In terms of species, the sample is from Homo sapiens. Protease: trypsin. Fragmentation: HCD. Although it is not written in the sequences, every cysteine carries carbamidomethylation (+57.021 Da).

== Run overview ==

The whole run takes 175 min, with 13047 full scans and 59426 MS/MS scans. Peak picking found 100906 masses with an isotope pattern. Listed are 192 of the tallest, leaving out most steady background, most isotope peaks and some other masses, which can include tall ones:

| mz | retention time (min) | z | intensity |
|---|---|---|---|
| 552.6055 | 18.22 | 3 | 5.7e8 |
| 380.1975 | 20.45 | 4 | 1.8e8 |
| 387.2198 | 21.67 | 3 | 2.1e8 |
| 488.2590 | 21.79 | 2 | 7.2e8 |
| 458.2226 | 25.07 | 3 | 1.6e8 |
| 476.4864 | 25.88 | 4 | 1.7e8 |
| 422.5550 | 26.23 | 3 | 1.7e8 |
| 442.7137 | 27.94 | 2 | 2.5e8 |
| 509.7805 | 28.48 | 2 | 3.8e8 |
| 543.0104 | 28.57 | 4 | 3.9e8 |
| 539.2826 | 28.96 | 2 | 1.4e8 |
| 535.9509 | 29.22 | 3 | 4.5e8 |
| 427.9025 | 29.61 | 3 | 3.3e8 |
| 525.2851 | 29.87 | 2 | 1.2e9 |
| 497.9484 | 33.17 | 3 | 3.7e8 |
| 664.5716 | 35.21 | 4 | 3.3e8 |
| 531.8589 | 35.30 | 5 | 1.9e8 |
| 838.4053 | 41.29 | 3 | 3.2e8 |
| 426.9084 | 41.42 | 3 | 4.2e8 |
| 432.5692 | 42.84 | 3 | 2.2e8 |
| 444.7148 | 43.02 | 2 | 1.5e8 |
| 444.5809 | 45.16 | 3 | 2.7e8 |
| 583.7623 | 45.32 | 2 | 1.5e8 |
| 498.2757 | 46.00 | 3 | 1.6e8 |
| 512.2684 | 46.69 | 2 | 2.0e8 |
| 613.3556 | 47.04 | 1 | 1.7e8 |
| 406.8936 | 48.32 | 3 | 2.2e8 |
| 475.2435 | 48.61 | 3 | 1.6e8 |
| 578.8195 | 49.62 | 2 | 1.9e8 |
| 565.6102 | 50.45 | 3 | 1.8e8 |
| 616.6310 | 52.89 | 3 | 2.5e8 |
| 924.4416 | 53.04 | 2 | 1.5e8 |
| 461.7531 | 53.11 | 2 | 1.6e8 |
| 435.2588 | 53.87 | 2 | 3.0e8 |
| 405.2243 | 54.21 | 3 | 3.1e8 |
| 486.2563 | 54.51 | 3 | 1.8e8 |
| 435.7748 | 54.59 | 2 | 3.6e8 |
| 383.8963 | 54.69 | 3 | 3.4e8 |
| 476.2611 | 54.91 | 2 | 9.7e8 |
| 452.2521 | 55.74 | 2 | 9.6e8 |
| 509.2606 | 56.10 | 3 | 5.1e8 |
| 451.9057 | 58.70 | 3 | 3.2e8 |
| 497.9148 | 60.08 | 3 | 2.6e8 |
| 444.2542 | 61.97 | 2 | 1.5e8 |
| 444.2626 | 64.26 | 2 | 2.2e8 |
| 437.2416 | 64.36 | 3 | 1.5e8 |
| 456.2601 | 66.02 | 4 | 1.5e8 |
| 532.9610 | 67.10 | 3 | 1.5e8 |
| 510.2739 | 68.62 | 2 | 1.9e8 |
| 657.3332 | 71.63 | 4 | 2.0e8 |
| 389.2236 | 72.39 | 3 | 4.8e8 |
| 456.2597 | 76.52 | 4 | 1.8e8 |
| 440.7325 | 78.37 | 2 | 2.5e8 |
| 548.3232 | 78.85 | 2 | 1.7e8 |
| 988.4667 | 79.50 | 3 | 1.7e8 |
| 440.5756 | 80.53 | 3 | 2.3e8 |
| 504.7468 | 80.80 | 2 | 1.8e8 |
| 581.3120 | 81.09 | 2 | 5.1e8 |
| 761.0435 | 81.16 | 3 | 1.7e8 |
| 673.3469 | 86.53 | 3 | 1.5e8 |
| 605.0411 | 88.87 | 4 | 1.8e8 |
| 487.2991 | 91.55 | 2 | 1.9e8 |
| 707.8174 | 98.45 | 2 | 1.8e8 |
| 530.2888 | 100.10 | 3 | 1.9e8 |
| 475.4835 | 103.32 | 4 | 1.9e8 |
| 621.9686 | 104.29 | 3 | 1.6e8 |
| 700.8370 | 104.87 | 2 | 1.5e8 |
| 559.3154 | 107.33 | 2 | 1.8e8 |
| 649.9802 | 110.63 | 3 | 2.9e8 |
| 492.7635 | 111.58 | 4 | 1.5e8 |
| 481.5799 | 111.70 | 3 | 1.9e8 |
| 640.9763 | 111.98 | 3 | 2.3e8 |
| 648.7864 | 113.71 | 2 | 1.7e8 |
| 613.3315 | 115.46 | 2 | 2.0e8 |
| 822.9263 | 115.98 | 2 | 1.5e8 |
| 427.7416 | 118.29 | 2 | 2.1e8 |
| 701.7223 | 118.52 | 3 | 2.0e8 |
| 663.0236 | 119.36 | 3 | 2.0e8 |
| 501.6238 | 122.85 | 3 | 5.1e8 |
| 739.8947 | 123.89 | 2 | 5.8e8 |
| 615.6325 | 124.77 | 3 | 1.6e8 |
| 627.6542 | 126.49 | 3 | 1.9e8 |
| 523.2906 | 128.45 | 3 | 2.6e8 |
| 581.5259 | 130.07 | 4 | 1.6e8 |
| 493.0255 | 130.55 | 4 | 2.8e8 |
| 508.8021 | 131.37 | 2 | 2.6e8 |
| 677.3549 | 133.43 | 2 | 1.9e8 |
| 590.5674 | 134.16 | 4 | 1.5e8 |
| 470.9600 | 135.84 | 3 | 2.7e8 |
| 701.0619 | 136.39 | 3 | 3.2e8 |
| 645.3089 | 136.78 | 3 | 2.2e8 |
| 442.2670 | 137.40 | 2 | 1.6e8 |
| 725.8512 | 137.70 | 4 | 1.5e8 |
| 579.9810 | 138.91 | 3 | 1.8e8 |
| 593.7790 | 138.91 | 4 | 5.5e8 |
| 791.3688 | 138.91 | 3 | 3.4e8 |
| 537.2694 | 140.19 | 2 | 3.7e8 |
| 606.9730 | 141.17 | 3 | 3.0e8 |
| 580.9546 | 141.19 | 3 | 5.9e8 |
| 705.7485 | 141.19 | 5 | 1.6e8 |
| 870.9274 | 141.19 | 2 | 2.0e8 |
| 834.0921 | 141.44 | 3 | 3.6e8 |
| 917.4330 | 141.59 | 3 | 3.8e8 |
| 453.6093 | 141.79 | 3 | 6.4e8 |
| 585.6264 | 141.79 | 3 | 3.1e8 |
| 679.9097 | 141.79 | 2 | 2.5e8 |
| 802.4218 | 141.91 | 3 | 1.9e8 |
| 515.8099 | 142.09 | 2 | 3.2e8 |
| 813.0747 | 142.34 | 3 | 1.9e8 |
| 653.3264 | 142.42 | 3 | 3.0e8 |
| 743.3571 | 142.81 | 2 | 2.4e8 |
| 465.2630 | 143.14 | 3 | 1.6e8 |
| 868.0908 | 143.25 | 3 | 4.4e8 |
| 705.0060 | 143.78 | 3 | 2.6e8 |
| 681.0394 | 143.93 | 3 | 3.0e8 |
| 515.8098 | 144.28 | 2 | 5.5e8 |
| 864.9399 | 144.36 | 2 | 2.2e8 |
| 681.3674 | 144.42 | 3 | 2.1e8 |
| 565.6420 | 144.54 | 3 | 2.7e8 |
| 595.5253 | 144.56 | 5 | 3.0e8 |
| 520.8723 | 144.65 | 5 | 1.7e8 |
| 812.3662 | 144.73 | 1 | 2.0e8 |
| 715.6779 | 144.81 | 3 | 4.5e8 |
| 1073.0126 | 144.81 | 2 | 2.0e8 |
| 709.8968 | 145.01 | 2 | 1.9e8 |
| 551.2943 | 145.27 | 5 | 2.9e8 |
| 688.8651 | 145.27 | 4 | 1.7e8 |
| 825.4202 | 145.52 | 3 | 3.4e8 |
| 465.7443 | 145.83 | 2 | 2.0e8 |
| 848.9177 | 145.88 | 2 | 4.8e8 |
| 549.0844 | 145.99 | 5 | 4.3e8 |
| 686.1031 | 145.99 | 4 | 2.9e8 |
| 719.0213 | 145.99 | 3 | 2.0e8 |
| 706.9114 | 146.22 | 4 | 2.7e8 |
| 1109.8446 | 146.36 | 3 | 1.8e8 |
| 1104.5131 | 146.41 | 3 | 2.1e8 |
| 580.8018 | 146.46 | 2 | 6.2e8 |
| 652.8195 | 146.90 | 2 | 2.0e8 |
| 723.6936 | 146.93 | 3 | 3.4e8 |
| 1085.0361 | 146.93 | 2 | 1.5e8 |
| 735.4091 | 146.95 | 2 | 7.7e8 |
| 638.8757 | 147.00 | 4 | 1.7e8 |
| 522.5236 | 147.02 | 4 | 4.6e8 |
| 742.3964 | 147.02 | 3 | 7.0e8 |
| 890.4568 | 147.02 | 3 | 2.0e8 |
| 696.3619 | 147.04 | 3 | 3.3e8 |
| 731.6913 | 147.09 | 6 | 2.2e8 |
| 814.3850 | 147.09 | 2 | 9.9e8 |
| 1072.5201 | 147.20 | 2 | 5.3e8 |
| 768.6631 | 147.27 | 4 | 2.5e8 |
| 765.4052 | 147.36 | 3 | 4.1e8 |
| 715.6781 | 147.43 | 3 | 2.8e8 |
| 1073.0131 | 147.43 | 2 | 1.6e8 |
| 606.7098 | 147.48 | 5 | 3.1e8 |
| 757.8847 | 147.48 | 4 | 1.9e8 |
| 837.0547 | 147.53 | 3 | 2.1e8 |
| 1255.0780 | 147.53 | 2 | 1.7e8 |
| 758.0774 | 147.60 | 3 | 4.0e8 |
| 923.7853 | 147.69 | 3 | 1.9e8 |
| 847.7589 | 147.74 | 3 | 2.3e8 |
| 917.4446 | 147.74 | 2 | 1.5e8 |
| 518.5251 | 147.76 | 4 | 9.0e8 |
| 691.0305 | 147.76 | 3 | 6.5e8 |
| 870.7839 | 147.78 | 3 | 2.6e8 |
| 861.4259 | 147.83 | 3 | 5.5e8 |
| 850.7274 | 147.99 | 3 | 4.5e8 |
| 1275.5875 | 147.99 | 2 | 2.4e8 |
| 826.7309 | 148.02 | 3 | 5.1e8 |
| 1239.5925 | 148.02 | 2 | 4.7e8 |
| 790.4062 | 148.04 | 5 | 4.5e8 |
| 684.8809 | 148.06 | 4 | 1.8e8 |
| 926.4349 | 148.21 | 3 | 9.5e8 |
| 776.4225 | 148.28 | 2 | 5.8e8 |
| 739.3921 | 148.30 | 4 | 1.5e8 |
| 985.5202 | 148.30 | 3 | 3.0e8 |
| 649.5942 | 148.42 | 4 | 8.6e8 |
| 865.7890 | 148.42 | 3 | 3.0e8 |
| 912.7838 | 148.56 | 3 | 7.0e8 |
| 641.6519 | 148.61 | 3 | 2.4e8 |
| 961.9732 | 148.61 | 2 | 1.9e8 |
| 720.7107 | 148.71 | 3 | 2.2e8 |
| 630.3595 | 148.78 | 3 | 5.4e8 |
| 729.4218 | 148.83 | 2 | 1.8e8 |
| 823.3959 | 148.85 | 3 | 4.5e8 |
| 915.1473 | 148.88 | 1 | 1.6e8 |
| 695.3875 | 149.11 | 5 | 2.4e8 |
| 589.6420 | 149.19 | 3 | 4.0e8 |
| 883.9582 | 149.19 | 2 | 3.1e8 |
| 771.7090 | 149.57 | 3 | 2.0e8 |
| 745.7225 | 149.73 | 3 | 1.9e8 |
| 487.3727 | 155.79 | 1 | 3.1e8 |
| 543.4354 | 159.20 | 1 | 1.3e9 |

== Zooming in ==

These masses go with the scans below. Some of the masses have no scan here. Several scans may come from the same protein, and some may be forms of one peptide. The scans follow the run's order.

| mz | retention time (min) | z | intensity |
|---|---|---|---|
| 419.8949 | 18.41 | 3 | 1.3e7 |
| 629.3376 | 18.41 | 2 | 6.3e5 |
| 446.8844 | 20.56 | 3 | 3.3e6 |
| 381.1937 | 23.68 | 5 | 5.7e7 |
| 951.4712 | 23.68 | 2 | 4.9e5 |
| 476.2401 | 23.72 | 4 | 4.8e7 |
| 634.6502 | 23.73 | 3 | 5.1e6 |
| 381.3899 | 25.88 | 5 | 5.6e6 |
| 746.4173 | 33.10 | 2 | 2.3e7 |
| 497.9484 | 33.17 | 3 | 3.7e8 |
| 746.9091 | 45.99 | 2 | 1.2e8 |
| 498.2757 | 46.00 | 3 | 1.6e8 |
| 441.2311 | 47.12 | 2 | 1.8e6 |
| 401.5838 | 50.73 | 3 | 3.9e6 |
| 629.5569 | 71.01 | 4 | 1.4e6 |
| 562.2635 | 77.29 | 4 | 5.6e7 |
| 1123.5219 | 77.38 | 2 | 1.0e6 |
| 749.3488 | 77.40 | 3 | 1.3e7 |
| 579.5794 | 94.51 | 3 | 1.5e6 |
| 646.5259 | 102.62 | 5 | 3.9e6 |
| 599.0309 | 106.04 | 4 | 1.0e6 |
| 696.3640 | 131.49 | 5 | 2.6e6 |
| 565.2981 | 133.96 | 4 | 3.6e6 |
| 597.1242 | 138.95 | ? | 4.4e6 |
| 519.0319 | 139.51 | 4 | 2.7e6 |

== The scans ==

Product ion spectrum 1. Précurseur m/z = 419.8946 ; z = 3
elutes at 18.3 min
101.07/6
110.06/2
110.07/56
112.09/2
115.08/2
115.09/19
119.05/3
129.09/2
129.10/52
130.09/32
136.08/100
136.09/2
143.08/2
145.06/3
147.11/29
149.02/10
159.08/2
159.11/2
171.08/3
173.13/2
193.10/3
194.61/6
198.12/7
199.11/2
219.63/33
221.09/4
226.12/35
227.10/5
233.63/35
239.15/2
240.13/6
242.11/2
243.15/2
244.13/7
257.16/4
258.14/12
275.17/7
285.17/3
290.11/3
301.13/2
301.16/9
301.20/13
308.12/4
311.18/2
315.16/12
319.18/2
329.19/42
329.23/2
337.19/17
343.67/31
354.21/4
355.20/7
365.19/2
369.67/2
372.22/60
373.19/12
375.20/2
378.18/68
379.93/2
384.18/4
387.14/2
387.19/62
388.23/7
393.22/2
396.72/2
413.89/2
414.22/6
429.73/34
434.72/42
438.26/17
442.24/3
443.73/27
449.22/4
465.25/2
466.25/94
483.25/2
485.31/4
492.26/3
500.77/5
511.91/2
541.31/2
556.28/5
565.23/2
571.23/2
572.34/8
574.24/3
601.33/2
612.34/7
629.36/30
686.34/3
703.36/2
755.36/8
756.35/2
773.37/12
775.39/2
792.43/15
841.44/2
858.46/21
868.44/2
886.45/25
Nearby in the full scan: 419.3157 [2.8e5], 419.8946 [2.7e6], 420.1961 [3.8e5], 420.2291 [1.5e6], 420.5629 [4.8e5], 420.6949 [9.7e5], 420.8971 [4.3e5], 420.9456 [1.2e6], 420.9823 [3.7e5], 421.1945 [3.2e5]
What each peak is: y1 +K 147.11; y2 +Q 275.17; y3 +P 372.22; y4 +L 485.31; y5 +S 572.34; y6 +G 629.36; y7 +Y 792.43; y7(2+) 396.72; y8(2+) +H 465.25; y9(2+) +A 500.77; b3 +RTA 329.19; b4 +H 466.25; b4(2+) 233.63; b5(2+) +Y 315.16; b6 +G 686.34; b6(2+) 343.67; b7 +S 773.37; b7(2+) 387.19; b8 +L 886.45; b8(2+) 443.73; b9(2+) +P 492.26; b10(2+) +Q 556.28; y1-18 129.10; y1-17 130.09; y2-18 257.16; y2-17 258.14; y3-18 354.21; y3-17 355.20; y6-17 612.34; y7-17 775.39; b3-18 311.18; b4-17 449.22; b7-18 755.36; b7-18(2+) 378.18; b8-18 868.44; b8-18(2+) 434.72; b9-18(2+) 483.25; a3 301.20; a4 438.26; a8 858.46; precursor-18(3+) 413.89; precursor-17(3+) 414.22; int GS 145.06; int YG-28 193.10; int PQ-28 198.12; int YG 221.09; int PQ 226.12; int YGS-18 290.11; int HY 301.13; int YGS 308.12; imm. Q 101.07; imm. H 110.07; imm. R-17 112.09; imm. Y 136.08
Possible peptides: {"RTAHYGSLPQK": "high"}
Source protein: Myelin basic protein (MBP, P02686)

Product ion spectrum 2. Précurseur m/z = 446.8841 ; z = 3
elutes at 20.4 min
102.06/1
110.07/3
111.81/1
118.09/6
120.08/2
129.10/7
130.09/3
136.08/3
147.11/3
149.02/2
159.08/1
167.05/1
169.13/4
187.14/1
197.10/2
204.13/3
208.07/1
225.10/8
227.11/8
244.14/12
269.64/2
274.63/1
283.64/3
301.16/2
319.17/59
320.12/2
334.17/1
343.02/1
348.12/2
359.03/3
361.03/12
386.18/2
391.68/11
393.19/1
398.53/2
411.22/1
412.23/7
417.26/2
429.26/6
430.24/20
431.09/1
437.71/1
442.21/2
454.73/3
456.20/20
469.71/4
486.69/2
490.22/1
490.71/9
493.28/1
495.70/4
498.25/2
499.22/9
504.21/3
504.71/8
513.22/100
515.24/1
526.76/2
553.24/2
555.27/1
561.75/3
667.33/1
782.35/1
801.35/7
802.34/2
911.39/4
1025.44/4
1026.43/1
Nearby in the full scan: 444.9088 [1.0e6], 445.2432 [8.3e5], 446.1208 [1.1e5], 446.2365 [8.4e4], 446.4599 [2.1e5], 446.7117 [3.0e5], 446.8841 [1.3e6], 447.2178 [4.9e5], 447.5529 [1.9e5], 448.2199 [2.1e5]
What each peak is: y1 +V 118.09; b2 +SH 225.10; b6 667.33; b6(2+) 334.17; b7 +D 782.35; b7(2+) 391.68; b8 +E 911.39; b8(2+) 456.20; b9 +N 1025.44; b9(2+) 513.22; b10(2+) +P 561.75; y4-17 411.22; b9-18(2+) 504.21; b9-17(2+) 504.71; b10-17(2+) 553.24; a2 197.10; imm. E 102.06; imm. H 110.07
Possible peptides: {"SHGRTQDENPVV": "high"}
Source protein: Myelin basic protein (MBP, P02686)

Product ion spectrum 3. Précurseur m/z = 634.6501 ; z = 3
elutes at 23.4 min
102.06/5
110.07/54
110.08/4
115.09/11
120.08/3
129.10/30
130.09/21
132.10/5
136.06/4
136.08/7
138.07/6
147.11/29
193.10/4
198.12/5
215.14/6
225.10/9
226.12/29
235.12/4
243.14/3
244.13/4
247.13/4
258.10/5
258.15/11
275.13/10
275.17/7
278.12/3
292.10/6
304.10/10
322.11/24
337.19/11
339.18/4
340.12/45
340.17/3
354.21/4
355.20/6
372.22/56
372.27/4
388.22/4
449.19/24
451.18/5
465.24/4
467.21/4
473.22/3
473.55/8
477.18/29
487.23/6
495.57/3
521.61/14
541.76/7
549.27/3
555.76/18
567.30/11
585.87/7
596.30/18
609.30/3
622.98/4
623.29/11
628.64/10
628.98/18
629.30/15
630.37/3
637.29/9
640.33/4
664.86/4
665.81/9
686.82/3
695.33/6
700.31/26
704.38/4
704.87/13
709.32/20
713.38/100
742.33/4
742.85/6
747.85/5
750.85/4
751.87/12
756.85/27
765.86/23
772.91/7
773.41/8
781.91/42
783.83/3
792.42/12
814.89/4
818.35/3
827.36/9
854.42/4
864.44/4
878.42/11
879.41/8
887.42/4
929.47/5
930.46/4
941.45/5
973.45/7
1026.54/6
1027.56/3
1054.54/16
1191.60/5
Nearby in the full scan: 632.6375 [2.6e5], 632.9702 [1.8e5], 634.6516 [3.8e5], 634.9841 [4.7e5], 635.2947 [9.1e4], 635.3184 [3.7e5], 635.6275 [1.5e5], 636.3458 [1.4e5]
Against scan 1, the neutral mass is about 644.27 Da heavier. The peaks in common include scan 1's y1, y2, y3, y7 and y8(2+). Shifted by that mass, divided by the ion's charge: scan 1's b3 to 973.45 (b9 here), b4(2+) to 555.76 (b10(2+) here), b5(2+) to 637.29 (b11(2+) here), b6(2+) to 665.81 (b12(2+) here), b7(2+) to 709.32 (b13(2+) here).
What each peak is: y1 +K 147.11; y2 +Q 275.17; y3 +P 372.22; y7 792.42; y8 +H 929.47; y8(2+) 465.24; y12(2+) 664.86; y13(2+) +P 713.38; y14(2+) +H 781.91; y14(3+) 521.61; y15(3+) +H 567.30; y16(3+) +S 596.30; b3 +DSH 340.12; b4 +H 477.18; b9 973.45; b9(2+) 487.23; b10(2+) +H 555.76; b11(2+) +Y 637.29; b12(2+) +G 665.81; b13(2+) +S 709.32; b14(2+) +L 765.86; b16(2+) +PQ 878.42; y1-18 129.10; y1-17 130.09; y2-17 258.15; y3-18 354.21; y3-17 355.20; y13-18(2+) 704.38; y13-17(2+) 704.87; y14-18(2+) 772.91; y14-17(2+) 773.41; b3-18 322.11; b13-18(2+) 700.31; b14-18(2+) 756.85; a4 449.19; precursor-18(3+) 628.64; precursor-17(3+) 628.98; int PQ-28 198.12; int SH 225.10; int PQ 226.12; int HP 235.12; int HH-28 247.13; int HH 275.13; imm. H 110.07; imm. Y 136.08
Possible peptides: {"DSHHPARTAHYGSLPQK": "high"}
Source protein: Myelin basic protein (MBP, P02686)

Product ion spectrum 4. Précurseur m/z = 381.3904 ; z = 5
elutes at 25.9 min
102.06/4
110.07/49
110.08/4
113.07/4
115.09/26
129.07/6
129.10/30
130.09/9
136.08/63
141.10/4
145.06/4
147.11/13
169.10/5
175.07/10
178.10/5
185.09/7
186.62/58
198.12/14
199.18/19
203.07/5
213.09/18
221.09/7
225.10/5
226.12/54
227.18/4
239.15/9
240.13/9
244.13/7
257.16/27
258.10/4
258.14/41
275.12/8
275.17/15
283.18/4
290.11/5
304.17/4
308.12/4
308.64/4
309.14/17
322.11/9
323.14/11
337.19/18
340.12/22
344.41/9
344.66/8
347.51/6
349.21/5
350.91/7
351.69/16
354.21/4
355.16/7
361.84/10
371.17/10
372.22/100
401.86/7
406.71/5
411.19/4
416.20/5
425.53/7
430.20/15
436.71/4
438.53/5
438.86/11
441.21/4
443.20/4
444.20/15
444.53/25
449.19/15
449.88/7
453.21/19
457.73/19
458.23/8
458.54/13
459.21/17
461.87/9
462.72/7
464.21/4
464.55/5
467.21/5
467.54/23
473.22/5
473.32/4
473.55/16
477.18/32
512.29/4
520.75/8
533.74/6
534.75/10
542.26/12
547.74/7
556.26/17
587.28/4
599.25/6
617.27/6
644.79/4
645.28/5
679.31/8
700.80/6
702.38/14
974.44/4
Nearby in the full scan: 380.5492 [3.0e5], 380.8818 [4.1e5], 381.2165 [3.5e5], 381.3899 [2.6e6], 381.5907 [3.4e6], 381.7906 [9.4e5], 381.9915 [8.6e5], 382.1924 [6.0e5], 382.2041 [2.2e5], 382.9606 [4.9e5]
Relative to scan 3, the neutral mass is about 0.99 Da heavier. The peaks in common include scan 3's b3, b4, y1, y2 and y3. Moved by the same mass, divided by the ion's charge: that scan's b9 to 974.44, b10(2+) to 556.26.
What each peak is: y1 +K 147.11; y2 +Q 275.17; y3 +P 372.22; y3(2+) 186.62; b2 +DS 203.07; b3 +H 340.12; b4 +H 477.18; b6 +PA 645.28; b6(2+) 323.14; b9 +R[Deamidated]TA 974.44; b10(2+) +H 556.26; b10(3+) 371.17; b11(3+) +Y 425.53; b12(3+) +G 444.53; b13(3+) +S 473.55; y1-18 129.10; y1-17 130.09; y2-18 257.16; y2-17 258.14; y3-18 354.21; y3-17(2+) 178.10; b3-18 322.11; b8-18(2+) 443.20; b10-17(2+) 547.74; b13-18(2+) 700.80; a2 175.07; a4 449.19; int PA-28 141.10; int GS 145.06; int PA 169.10; int PQ-28 198.12; int YG 221.09; int SH 225.10; int PQ 226.12; int HH 275.12; int YGS-18 290.11; int YGS 308.12; int SHHP 459.21; int TAHY 473.22; imm. H 110.07; imm. Y 136.08
Possible peptides: {"DSHHPAR[Deamidated]TAHYGSLPQK": "low", "DSHHPARTAHYGSLPQK at M+1": "very low"}
Deamidation and a 13C precursor both add about 1 Da.
Source protein: Myelin basic protein (MBP, P02686), if the peptide is right

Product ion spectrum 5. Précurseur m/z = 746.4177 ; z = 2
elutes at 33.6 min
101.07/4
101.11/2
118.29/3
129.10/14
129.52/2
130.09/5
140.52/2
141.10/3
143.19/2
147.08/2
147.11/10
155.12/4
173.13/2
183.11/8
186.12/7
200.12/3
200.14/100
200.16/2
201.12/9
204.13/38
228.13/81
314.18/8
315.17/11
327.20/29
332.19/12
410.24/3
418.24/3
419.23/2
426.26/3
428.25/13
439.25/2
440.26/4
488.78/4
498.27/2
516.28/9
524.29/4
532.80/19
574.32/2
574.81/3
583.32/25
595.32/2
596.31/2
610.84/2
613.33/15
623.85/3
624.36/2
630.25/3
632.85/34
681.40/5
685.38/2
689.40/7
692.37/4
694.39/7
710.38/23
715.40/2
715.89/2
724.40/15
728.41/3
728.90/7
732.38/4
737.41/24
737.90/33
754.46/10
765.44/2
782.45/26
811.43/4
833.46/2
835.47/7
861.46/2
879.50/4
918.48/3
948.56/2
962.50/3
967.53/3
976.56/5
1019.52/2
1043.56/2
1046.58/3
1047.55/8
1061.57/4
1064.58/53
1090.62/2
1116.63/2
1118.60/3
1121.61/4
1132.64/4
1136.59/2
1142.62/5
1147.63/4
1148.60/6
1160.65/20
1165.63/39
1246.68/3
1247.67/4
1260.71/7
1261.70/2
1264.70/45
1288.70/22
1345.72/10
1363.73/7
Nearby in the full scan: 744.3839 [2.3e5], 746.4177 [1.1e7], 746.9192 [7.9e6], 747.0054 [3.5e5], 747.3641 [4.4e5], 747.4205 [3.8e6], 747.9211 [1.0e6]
What each peak is: y1 +K 147.11; y2 +G 204.13; y3 +Q 332.19; y4 +S 419.23; y5 +P 516.28; y6 +P 613.33; y7 +P 710.38; y8 +T 811.43; y9 +R 967.53; y10 +P 1064.58; y10(2+) 532.80; y11 +T 1165.63; y11(2+) 583.32; y12 +V 1264.70; y12(2+) 632.85; y13(2+) +I 689.40; b2 +NI 228.13; b3 +V 327.20; b4 +T 428.25; b6 +PR 681.40; b7 +T 782.45; b8 +P 879.50; b8(2+) 440.26; b9 +P 976.56; b9(2+) 488.78; b11 +PS 1160.65; b12 +Q 1288.70; b13 +G 1345.72; y1-18 129.10; y1-17 130.09; y2-18 186.12; y3-18 314.18; y3-17 315.17; y5-18 498.27; y6-18 595.32; y7-18 692.37; y10-18 1046.58; y10-17 1047.55; y11-18 1147.63; y11-17 1148.60; y11-18(2+) 574.32; y11-17(2+) 574.81; y12-17 1247.67; y12-18(2+) 623.85; b4-18 410.24; b11-18 1142.62; a2 200.14; a7 754.46; a9 948.56; a12 1260.71; precursor-18(2+) 737.41; precursor-17(2+) 737.90; int VT-28 173.13; int VT-18 183.11; int VT 201.12; imm. Q 101.07; imm. K 101.11
Possible peptides: {"NIVTPRTPPPSQGK": "high"}
Source protein: Myelin basic protein (MBP, P02686)

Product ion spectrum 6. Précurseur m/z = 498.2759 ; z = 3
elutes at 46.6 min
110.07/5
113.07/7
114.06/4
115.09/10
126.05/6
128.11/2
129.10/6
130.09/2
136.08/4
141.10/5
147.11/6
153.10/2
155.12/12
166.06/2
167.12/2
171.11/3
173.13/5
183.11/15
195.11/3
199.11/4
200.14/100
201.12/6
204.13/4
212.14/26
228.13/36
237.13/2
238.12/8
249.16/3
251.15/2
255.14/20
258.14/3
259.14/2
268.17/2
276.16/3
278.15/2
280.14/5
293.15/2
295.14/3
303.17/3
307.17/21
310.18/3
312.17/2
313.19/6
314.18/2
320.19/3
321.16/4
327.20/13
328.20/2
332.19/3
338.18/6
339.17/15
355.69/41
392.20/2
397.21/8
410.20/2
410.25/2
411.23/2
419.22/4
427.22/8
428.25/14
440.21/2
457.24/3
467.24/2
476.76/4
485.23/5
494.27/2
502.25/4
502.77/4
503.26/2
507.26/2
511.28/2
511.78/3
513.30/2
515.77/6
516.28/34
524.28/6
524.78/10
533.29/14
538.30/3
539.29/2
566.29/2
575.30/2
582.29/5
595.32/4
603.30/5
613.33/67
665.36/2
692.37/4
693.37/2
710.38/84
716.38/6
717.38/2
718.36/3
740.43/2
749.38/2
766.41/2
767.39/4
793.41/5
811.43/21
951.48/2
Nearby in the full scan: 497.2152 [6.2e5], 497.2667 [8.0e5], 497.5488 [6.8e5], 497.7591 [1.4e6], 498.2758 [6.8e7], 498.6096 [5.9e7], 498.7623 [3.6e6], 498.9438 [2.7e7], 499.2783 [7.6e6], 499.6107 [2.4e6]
Relative to scan 5, this peptide measures about 0.99 Da heavier. Recurring here: that scan's y1, y2, y3, y4, y5, y6, y7 and y8. Shifted by that mass, divided by the ion's charge: scan 5's y10(2+) to 533.29.
What each peak is: y1 +K 147.11; y2 +G 204.13; y3 +Q 332.19; y4 +S 419.22; y5 +P 516.28; y6 +P 613.33; y6(2+) 307.17; y7 +P 710.38; y7(2+) 355.69; y8 +T 811.43; y10(2+) +PR[Deamidated] 533.29; b2 +NI 228.13; b3 +V 327.20; b4 +T 428.25; y1-18 129.10; y1-17 130.09; y3-18 314.18; y6-18 595.32; y7-18 692.37; y8-18 793.41; y8-18(2+) 397.21; y9-17 951.48; y10-18(2+) 524.28; y10-17(2+) 524.78; y11-17(2+) 575.30; b4-17 411.23; b6-17 665.36; b7-17 766.41; a2 200.14; int PP-28 167.12; int TP-28 171.11; int VT-28 173.13; int VT-18 183.11; int PP 195.11; int TP 199.11; int VT 201.12; int PR[Deamidated] 255.14; int R[Deamidated]T 259.14; int TPR[Deamidated]T 457.24; int PPPSQ 507.26
Possible peptides: {"NIVTPR[Deamidated]TPPPSQGK": "fairly high"}
Source protein: Myelin basic protein (MBP, P02686)

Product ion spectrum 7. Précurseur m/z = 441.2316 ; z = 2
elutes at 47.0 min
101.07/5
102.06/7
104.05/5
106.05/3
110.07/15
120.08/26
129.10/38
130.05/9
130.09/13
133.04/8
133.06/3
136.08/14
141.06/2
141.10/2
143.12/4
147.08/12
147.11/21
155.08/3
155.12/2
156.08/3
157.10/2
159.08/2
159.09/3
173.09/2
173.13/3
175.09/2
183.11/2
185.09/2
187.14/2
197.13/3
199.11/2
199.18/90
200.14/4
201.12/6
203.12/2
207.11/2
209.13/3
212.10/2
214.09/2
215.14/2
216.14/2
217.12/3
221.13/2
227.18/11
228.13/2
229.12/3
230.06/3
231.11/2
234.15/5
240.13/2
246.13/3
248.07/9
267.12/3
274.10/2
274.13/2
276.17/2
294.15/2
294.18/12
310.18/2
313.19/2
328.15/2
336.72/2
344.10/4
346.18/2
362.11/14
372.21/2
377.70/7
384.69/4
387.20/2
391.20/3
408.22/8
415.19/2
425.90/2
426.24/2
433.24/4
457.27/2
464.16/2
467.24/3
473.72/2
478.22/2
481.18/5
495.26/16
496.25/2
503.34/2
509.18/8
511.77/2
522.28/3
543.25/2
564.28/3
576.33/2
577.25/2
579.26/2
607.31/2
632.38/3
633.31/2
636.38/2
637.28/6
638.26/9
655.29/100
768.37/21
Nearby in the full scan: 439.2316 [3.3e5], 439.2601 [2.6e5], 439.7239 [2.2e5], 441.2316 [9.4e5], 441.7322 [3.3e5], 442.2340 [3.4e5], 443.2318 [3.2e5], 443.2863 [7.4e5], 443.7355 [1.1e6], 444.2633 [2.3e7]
What each peak is: y1 +K 147.11; y2 +F 294.18; y3 +N 408.22; y4 +S 495.26; y5 +C 655.29; y5(2+) 328.15; y6 +I 768.37; y6(2+) 384.69; b2 +LI 227.18; y1-18 129.10; y1-17 130.09; y2-18 276.17; y3-17 391.20; y5-18 637.28; y5-17 638.26; a2 199.18; int CS-18 230.06; int CS 248.07; int CSN-18 344.10; int CSN 362.11; int CSNF 509.18; imm. F 120.08; imm. C(cam) 133.04
Possible peptides: {"LICSNFK": "high"}
Source protein: Myotubularin-related protein 10 (MTMR10, Q9NXD2)

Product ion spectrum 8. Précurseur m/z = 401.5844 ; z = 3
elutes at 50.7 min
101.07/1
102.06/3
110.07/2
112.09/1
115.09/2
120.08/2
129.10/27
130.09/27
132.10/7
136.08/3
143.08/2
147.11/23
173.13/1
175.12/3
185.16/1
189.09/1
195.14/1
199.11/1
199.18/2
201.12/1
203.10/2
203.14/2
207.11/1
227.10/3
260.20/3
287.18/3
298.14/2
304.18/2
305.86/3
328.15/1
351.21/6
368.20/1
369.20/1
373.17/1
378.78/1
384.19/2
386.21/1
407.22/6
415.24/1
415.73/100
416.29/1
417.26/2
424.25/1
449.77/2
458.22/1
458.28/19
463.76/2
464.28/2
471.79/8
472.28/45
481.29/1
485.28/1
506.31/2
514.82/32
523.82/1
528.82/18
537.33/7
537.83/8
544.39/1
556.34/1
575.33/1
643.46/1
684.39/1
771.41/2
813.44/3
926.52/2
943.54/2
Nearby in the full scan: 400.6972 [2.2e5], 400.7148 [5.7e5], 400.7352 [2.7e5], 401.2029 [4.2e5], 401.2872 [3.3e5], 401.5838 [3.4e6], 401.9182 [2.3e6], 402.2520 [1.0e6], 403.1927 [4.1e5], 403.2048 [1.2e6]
What each peak is: y1 +K 147.11; y2 +I 260.20; y8(2+) 523.82; b2 +RF 304.18; b3 +I 417.26; b4(2+) +R 287.18; b5(2+) +Q 351.21; b6(2+) +E 415.73; b7(2+) +I 472.28; b8(2+) +I 528.82; y1-18 129.10; y1-17 130.09; b4-17 556.34; b5-17 684.39; b6-17 813.44; b6-17(2+) 407.22; b7-17 926.52; b7-17(2+) 463.76; imm. Q 101.07; imm. E 102.06; imm. R-17 112.09; imm. F 120.08
Possible peptides: {"RFIRQEIIK": "high"}
Source protein: Collagen alpha-1(XVI) chain (COL16A1, Q07092)

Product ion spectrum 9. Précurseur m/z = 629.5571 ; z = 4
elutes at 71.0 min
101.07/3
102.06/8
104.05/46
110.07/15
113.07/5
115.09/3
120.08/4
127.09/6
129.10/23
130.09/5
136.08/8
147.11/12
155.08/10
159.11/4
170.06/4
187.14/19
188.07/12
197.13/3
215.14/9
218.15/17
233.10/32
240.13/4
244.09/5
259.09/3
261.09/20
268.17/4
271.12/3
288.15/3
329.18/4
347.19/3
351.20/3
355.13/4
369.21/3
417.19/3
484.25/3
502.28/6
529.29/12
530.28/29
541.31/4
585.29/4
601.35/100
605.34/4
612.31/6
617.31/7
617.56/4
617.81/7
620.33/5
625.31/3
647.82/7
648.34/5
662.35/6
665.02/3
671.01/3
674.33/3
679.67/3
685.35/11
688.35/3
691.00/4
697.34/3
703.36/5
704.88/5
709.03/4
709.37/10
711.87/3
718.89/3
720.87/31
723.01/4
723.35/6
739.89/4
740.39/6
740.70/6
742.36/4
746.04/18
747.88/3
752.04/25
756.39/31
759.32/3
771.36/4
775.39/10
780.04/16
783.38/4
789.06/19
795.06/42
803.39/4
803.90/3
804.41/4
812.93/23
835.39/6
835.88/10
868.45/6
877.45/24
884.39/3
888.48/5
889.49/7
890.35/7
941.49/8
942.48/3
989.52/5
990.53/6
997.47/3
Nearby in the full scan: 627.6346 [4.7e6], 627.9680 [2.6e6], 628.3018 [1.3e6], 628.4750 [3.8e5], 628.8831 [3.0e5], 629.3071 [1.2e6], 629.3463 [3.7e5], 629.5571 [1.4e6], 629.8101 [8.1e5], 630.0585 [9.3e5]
What each peak is: y1 +K 147.11; y2 +A 218.15; y3 +E 347.19; y4 +H 484.25; y5 +Q 612.31; y9(2+) 541.31; y10(2+) +Q 605.34; y11(2+) +C 685.35; y12(2+) +A 720.87; y13(2+) +A 756.39; y14(2+) +L 812.93; y15(2+) +E 877.45; y16(2+) +K 941.49; y17(3+) +E 671.01; y18(3+) +N 709.03; y19(3+) +E 752.04; y20(3+) +E 795.06; b2 +ME 261.09; b7 890.35; b18(3+) 723.35; y1-18 129.10; y1-17 130.09; y3-18 329.18; y12-18(2+) 711.87; y13-17(2+) 747.88; y14-17(2+) 804.41; y15-18(2+) 868.45; a2 233.10; int EN 244.09; int EE 259.09; imm. Q 101.07; imm. E 102.06; imm. M 104.05; imm. H 110.07; y18(3+) 13C 709.37
Possible peptides: {"MEENEKELAACQLRISQHEAK at M+1": "high"}
Source protein: Kinesin-1 heavy chain (KIF5B, P33176)

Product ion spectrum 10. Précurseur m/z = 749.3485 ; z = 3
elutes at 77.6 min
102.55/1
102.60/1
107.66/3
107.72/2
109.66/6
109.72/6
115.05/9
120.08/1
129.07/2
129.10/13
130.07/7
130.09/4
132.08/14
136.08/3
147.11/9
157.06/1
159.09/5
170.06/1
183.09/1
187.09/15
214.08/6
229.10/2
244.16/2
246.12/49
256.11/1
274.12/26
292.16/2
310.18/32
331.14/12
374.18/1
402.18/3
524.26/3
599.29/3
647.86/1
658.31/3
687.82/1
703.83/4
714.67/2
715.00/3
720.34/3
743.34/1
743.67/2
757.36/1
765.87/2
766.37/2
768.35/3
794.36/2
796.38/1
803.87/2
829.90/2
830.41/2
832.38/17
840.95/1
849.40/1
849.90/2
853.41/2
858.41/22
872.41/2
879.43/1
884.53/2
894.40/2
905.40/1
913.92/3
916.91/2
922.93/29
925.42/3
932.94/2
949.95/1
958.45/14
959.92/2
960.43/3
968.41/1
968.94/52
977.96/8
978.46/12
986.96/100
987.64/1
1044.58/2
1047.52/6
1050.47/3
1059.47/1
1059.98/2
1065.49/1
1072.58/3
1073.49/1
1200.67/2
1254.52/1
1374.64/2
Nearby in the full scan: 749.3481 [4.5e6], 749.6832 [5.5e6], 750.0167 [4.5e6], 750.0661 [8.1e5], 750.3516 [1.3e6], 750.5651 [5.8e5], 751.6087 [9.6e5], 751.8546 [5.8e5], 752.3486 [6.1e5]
What each peak is: y1 +K 147.11; y2 +Y 310.18; y8 853.41; y10 +GY 1073.49; y13 +PGF 1374.64; y13(2+) 687.82; y14(2+) +R 765.87; y15(2+) +Q 829.90; y16(2+) +G 858.41; y17(2+) +E 922.93; y18(2+) +A 958.45; y19(2+) +G 986.96; y19(3+) 658.31; y20(3+) +W 720.34; b2 +SW 274.12; b3 +G 331.14; b4 +A 402.18; b16(2+) 832.38; b19(2+) +ASD 968.94; b20(2+) +Y 1050.47; y1-18 129.10; y1-17 130.09; y2-18 292.16; y14-17(2+) 757.36; y16-18(2+) 849.40; y16-17(2+) 849.90; y17-18(2+) 913.92; y18-17(2+) 949.95; y19-18(2+) 977.96; y19-17(2+) 978.46; b2-18 256.11; b19-18(2+) 959.92; b19-17(2+) 960.43; a2 246.12; a4 374.18; precursor-18(3+) 743.34; precursor-17(3+) 743.67; int GG 115.05; int GA 129.07; imm. F 120.08; imm. Y 136.08; imm. W 159.09; y14(2+) 13C 766.37; y15(2+) 13C 830.41
Possible peptides: {"SWGAEGQRPGFGYGGRASDYK": "high"}
Source protein: Myelin basic protein (MBP, P02686)

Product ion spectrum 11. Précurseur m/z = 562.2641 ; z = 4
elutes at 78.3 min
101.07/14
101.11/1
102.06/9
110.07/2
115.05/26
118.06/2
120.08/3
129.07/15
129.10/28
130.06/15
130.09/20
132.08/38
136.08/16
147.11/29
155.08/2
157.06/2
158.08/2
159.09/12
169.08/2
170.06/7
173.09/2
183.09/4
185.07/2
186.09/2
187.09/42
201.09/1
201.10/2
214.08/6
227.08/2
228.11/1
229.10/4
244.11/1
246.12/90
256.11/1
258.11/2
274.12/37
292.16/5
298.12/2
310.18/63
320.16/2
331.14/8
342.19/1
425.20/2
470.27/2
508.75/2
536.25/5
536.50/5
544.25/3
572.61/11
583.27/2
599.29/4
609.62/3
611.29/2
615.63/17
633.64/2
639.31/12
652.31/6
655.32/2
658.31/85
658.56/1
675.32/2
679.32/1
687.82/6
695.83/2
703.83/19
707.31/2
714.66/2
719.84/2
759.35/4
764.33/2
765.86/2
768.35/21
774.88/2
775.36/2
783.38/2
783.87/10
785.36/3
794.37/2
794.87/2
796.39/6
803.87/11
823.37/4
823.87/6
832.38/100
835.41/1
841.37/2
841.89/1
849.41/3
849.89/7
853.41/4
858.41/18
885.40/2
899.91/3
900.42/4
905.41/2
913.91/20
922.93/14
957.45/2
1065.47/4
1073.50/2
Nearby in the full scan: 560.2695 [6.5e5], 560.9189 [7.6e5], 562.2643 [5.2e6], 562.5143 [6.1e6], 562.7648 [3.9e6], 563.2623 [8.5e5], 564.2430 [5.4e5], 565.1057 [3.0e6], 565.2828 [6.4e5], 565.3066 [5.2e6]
Same neutral mass as scan 10, in a different charge state. Recurring here: that scan's y1, y2, y8, y10, y13(2+), y16(2+), y17(2+) and y19(3+).
What each peak is: y1 +K 147.11; y2 +Y 310.18; y3 +D 425.20; y5 +AS 583.27; y7 +GR 796.39; y8 +G 853.41; y9(2+) +Y 508.75; y10 +G 1073.50; y12(2+) +GF 639.31; y13(2+) +P 687.82; y16(2+) +GQR 858.41; y16(3+) 572.61; y17(2+) +E 922.93; y17(3+) 615.63; y19(3+) +GA 658.31; b2 +SW 274.12; b3 +G 331.14; b16(2+) 832.38; y1-18 129.10; y1-17 130.09; y2-18 292.16; y8-18 835.41; y13-17(2+) 679.32; y16-18(2+) 849.41; y16-17(2+) 849.89; b2-18 256.11; b16-18(2+) 823.37; b16-17(2+) 823.87; a2 246.12; int GG 115.05; int GA 129.07; int PG 155.08; int AE-28 173.09; int GQ 186.09; int AE 201.09; int WG 244.11; int GAE 258.11; int GQR 342.19; imm. Q 101.07; imm. K 101.11; imm. E 102.06; imm. F 120.08; imm. Y 136.08; imm. W 159.09
Possible peptides: {"SWGAEGQRPGFGYGGRASDYK": "high"}
Source protein: Myelin basic protein (MBP, P02686)

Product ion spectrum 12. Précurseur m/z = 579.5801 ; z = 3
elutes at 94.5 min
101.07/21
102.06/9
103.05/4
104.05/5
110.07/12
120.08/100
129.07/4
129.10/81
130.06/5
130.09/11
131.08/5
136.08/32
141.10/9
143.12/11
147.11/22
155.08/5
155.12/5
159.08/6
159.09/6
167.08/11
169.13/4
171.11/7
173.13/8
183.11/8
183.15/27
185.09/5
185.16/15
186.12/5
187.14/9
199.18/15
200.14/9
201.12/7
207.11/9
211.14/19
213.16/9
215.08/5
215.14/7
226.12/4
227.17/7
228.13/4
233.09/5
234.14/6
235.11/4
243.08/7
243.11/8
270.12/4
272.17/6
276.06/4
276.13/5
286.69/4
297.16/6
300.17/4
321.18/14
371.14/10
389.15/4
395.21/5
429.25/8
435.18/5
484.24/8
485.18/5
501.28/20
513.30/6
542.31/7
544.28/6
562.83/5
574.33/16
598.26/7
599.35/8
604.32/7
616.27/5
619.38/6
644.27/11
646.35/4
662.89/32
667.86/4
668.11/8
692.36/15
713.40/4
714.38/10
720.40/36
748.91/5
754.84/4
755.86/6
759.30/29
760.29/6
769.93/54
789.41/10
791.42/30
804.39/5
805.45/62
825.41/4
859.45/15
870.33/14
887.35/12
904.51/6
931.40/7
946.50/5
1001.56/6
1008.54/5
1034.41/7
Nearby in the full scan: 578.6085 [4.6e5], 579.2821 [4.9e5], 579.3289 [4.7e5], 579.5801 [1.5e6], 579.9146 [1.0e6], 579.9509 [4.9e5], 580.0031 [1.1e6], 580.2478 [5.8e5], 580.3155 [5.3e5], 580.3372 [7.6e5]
What each peak is: y1 +K 147.11; y2 +S 234.14; y3 +S 321.18; y4 +Y 484.24; y5 +C 644.27; y6 +D 759.30; y7 +Q 887.35; y8 +F 1034.41; b3 +EMQ 389.15; b5 +NL 616.27; y1-18 129.10; y1-17 130.09; y7-17 870.33; y7-18(2+) 435.18; b2-18 243.08; b3-18 371.14; b4-18 485.18; b5-18 598.26; a1 102.06; a2 233.09; imm. Q 101.07; imm. M 104.05; imm. F 120.08; imm. Y 136.08
Possible peptides: {"EMQNLSFQDCYSSK": "high"}
Source protein: Enoyl-CoA hydratase, mitochondrial (ECHS1, P30084)

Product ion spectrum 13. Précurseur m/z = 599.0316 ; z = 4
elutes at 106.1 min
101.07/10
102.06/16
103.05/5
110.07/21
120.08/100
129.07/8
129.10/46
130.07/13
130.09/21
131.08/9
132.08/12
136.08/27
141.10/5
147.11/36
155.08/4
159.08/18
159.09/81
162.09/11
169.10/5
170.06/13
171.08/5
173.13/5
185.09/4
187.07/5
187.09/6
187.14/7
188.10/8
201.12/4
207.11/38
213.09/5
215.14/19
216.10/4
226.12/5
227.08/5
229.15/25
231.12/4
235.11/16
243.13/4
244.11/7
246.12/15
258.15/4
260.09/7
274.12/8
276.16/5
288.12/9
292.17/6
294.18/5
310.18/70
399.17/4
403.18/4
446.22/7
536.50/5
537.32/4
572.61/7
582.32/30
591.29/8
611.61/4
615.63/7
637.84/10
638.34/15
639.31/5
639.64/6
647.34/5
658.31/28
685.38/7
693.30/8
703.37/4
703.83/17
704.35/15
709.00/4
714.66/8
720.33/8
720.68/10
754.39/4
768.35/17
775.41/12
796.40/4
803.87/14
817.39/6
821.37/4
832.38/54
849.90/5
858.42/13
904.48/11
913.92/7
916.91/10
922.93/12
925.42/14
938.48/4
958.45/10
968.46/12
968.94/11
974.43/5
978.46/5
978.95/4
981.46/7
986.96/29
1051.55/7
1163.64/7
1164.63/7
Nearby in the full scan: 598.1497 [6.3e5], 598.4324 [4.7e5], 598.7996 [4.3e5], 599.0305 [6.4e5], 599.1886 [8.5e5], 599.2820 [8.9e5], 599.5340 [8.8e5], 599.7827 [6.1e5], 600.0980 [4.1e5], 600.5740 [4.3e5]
Relative to scan 11, the neutral mass is about 147.07 Da heavier. Shared peaks include that scan's y1, y2, y7, y16(2+), y16(3+), y17(2+), y17(3+) and y19(3+).
What each peak is: y1 +K 147.11; y2 +Y 310.18; y7 796.40; y16(2+) 858.42; y16(3+) 572.61; y17(2+) +E 922.93; y17(3+) 615.63; y18(2+) +A 958.45; y18(3+) 639.31; y19(2+) +G 986.96; y19(3+) 658.31; y20(3+) +W 720.33; b2 +FS 235.11; y1-18 129.10; y1-17 130.09; y2-18 292.17; y16-17(2+) 849.90; y17-18(2+) 913.92; y19-17(2+) 978.46; b3-18 403.18; a2 207.11; int GA 129.07; int AS-28 131.08; int PG 155.08; int AS 159.08; int EG 187.07; int WG 244.11; int SW-28 246.12; int SW 274.12; imm. Q 101.07; imm. E 102.06; imm. F 120.08; imm. Y 136.08; imm. W 159.09
Possible peptides: {"FSWGAEGQRPGFGYGGRASDYK": "fairly high"}
Source protein: Myelin basic protein (MBP, P02686)

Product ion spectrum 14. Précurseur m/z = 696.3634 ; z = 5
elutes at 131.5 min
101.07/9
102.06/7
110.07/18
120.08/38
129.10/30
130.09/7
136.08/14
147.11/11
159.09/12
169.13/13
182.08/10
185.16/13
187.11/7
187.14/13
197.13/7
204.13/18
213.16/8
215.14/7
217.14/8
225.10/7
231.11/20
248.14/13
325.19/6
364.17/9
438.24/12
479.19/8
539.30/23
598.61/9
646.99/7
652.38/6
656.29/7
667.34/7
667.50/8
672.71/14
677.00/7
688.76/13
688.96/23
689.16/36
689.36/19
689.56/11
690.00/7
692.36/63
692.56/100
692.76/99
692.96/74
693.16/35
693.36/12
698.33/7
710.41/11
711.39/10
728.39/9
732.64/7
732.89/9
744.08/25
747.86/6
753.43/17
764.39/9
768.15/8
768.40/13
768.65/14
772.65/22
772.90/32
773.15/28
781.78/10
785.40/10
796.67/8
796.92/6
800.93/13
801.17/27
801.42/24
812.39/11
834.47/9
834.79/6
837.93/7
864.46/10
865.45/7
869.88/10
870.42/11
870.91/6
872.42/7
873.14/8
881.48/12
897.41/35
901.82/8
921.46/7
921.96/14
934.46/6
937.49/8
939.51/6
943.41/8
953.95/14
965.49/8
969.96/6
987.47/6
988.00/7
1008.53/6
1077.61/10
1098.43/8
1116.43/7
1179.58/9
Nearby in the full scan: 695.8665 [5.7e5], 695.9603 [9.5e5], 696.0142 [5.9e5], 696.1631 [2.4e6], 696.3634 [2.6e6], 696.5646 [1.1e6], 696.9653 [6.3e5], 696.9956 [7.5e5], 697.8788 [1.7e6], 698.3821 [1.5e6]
What each peak is: y1 +K 147.11; y2 +G 204.13; y4 +PH 438.24; y5 +T 539.30; y6 +I 652.38; y7 +T 753.43; y8 +Q 881.48; y10 +PV 1077.61; y18(3+) 672.71; y19(3+) +I 710.41; y20(3+) +T 744.08; y21(3+) +L 781.78; y23(3+) +GT 834.47; y25(3+) +SD 901.82; y1-18 129.10; y1-17 130.09; y2-17 187.11; y8-17 864.46; b8-18(2+) 479.19; b10-17 1116.43; a1 101.07; a2 248.14; precursor-18(5+) 692.36; precursor-17(5+) 692.56; int PVQ 325.19; imm. H 110.07; imm. F 120.08; imm. W 159.09; precursor-17(5+) 13C 692.76; precursor-17(5+) 13C2 692.96; precursor-17(5+) 13C3 693.16
Possible peptides: {"QFICSHSDGTLTIWNVRSPAKPVQTITPHGK at M+2": "fairly high"}
Source protein: Syntaxin-binding protein 5 (STXBP5, Q5T5C0)

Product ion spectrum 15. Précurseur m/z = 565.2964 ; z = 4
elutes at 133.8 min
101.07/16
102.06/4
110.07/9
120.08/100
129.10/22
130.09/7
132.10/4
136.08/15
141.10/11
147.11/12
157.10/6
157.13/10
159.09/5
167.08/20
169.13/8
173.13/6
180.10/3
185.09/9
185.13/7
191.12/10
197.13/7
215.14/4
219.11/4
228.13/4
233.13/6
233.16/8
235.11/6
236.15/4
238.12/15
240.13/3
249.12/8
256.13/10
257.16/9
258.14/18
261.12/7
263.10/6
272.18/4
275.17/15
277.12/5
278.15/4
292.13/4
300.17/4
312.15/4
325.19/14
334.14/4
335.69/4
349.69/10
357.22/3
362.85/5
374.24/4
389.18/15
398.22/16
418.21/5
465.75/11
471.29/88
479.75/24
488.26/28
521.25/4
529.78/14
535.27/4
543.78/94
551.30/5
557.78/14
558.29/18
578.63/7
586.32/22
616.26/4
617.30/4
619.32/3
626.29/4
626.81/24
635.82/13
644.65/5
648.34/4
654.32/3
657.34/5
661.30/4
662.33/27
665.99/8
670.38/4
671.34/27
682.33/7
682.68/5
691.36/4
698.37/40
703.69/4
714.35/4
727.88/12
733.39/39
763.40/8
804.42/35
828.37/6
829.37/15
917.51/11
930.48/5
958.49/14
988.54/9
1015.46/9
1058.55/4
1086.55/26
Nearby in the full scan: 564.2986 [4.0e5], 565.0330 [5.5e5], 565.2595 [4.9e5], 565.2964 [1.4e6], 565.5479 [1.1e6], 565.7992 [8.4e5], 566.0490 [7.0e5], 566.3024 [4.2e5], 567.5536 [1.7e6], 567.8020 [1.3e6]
What each peak is: y1 +K 147.11; y2 +Q 275.17; y3 +V 374.24; y4 +P 471.29; y4(2+) 236.15; y5 +D 586.32; y6 +F 733.39; y7 +A 804.42; y8 +L 917.51; y9 +A 988.54; b3 +TVR 357.22; b5 +HG 551.30; b6 +F 698.37; b6(2+) 349.69; b7(2+) +P 398.22; b8 +Y 958.49; b8(2+) 479.75; b9 +Q 1086.55; b9(2+) 543.78; b9(3+) 362.85; b11(2+) +PS 635.82; b12(2+) +A 671.34; b13(2+) +L 727.88; b14(2+) +A 763.40; b15(3+) +F 558.29; y1-18 129.10; y1-17 130.09; y2-18 257.16; y2-17 258.14; y10-17 1058.55; y10-17(2+) 529.78; b9-17(2+) 535.27; b11-18(2+) 626.81; b12-18(2+) 662.33; a2 173.13; a6 670.38; int PS-28 157.10; int AL-28 157.13; int PS-18 167.08; int PV-28 169.13; int PS 185.09; int AL 185.13; int AF-28 191.12; int PV 197.13; int AF 219.11; int VQ 228.13; int PY-28 233.13; int FD-28 235.11; int PSA-18 238.12; int PSA 256.13; int PY 261.12; int FD 263.10; int YQ 292.13; int DPV 312.15; int PVQ 325.19; int AFD 334.14; int PYQ 389.18; imm. Q 101.07; imm. H 110.07; imm. F 120.08; imm. Y 136.08
Possible peptides: {"TVRHGFPYQPSALAFDPVQK": "high"}
Source protein: Syntaxin-binding protein 5 (STXBP5, Q5T5C0)

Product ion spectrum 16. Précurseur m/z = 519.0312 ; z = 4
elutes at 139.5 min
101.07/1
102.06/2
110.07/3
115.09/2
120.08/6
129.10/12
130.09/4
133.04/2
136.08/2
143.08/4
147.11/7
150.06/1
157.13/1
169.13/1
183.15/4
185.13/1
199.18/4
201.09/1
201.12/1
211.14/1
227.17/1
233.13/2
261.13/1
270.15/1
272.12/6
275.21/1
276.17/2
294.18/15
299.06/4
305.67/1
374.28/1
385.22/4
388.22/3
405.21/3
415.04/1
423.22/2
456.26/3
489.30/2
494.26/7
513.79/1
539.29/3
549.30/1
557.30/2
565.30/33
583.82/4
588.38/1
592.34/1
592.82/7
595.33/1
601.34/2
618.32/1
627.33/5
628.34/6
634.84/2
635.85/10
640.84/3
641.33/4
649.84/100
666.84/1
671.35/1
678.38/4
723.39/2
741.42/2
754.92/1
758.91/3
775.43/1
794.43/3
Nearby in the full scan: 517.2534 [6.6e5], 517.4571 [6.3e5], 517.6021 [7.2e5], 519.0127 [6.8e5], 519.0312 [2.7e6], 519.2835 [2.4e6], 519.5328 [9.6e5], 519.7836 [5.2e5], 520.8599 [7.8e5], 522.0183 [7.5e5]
What each peak is: y1 +K 147.11; y2 +F 294.18; y3 +E 423.22; y4 +A 494.26; y5 +A 565.30; y6 +L 678.38; y7 +P 775.43; y7(2+) 388.22; y12(2+) 666.84; y13(2+) +L 723.39; y14(2+) +A 758.91; b3 +RLD 385.22; b4 +A 456.26; b5 +T 557.30; b6 +A 628.34; b7 +L 741.42; b9(2+) +ER 513.79; b10(2+) +A 549.30; b11(2+) +S 592.82; b12(2+) +N 649.84; b14(2+) +PL 754.92; y1-18 129.10; y1-17 130.09; y2-18 276.17; y3-18 405.21; b5-18 539.29; b5-18(2+) 270.15; b6-18(2+) 305.67; b11-18(2+) 583.82; b12-18(2+) 640.84; b12-17(2+) 641.33; int AA-28 115.09; int AA 143.08; int AL-28 157.13; int PL-28 183.15; int AL 185.13; int AE 201.09; int PL 211.14; int AAE 272.12; imm. E 102.06; imm. F 120.08
Possible peptides: {"RLDATALERASNPLAAEFK": "high"}
Source protein: Rho guanine nucleotide exchange factor 11 (ARHGEF11, O15085)

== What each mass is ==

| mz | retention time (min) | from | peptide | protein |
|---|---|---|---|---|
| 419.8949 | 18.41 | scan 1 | RTAHYGSLPQK | MBP |
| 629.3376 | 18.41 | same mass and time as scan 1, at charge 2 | RTAHYGSLPQK | MBP |
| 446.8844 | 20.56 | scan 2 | SHGRTQDENPVV | MBP |
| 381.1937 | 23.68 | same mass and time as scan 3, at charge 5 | DSHHPARTAHYGSLPQK | MBP |
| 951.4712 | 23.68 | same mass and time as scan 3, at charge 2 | DSHHPARTAHYGSLPQK | MBP |
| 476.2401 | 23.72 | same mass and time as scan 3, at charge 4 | DSHHPARTAHYGSLPQK | MBP |
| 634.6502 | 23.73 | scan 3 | DSHHPARTAHYGSLPQK | MBP |
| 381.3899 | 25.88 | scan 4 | DSHHPAR[Deamidated]TAHYGSLPQK (uncertain) | MBP, if the peptide is right |
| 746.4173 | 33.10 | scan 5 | NIVTPRTPPPSQGK | MBP |
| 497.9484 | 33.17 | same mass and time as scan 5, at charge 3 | NIVTPRTPPPSQGK | MBP |
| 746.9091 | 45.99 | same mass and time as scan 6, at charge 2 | NIVTPR[Deamidated]TPPPSQGK | MBP |
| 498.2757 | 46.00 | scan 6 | NIVTPR[Deamidated]TPPPSQGK | MBP |
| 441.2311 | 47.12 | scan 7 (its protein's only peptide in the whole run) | LICSNFK | MTMR10 (rests on one peptide) |
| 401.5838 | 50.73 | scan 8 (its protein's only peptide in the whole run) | RFIRQEIIK | COL16A1 (rests on one peptide) |
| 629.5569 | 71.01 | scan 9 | MEENEKELAACQLRISQHEAK at M+1 | KIF5B |
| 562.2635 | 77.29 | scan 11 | SWGAEGQRPGFGYGGRASDYK | MBP |
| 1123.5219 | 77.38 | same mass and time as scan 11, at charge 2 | SWGAEGQRPGFGYGGRASDYK | MBP |
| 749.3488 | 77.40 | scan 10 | SWGAEGQRPGFGYGGRASDYK | MBP |
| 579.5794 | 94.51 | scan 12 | EMQNLSFQDCYSSK | ECHS1 |
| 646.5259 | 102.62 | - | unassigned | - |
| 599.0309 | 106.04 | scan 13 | FSWGAEGQRPGFGYGGRASDYK | MBP |
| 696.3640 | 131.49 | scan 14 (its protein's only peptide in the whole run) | QFICSHSDGTLTIWNVRSPAKPVQTITPHGK at M+2 | STXBP5 (rests on one peptide) |
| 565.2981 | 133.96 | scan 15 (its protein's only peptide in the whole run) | TVRHGFPYQPSALAFDPVQK | STXBP5 (rests on one peptide) |
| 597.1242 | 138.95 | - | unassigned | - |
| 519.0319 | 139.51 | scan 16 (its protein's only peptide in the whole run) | RLDATALERASNPLAAEFK | ARHGEF11 (rests on one peptide) |

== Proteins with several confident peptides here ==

- Scans 1, 2, 3, 5, 6, 10, 11 and 13: 6 peptides of Myelin basic protein (MBP, P02686). These scans cover residues 193-221, 226-239 and 248-269 of its 304 residues. Scan 4 may belong here too.
- Scans 14 and 15: 2 peptides of Syntaxin-binding protein 5 (STXBP5, Q5T5C0). These scans cover residues 51-70 and 251-281 of its 1151 residues.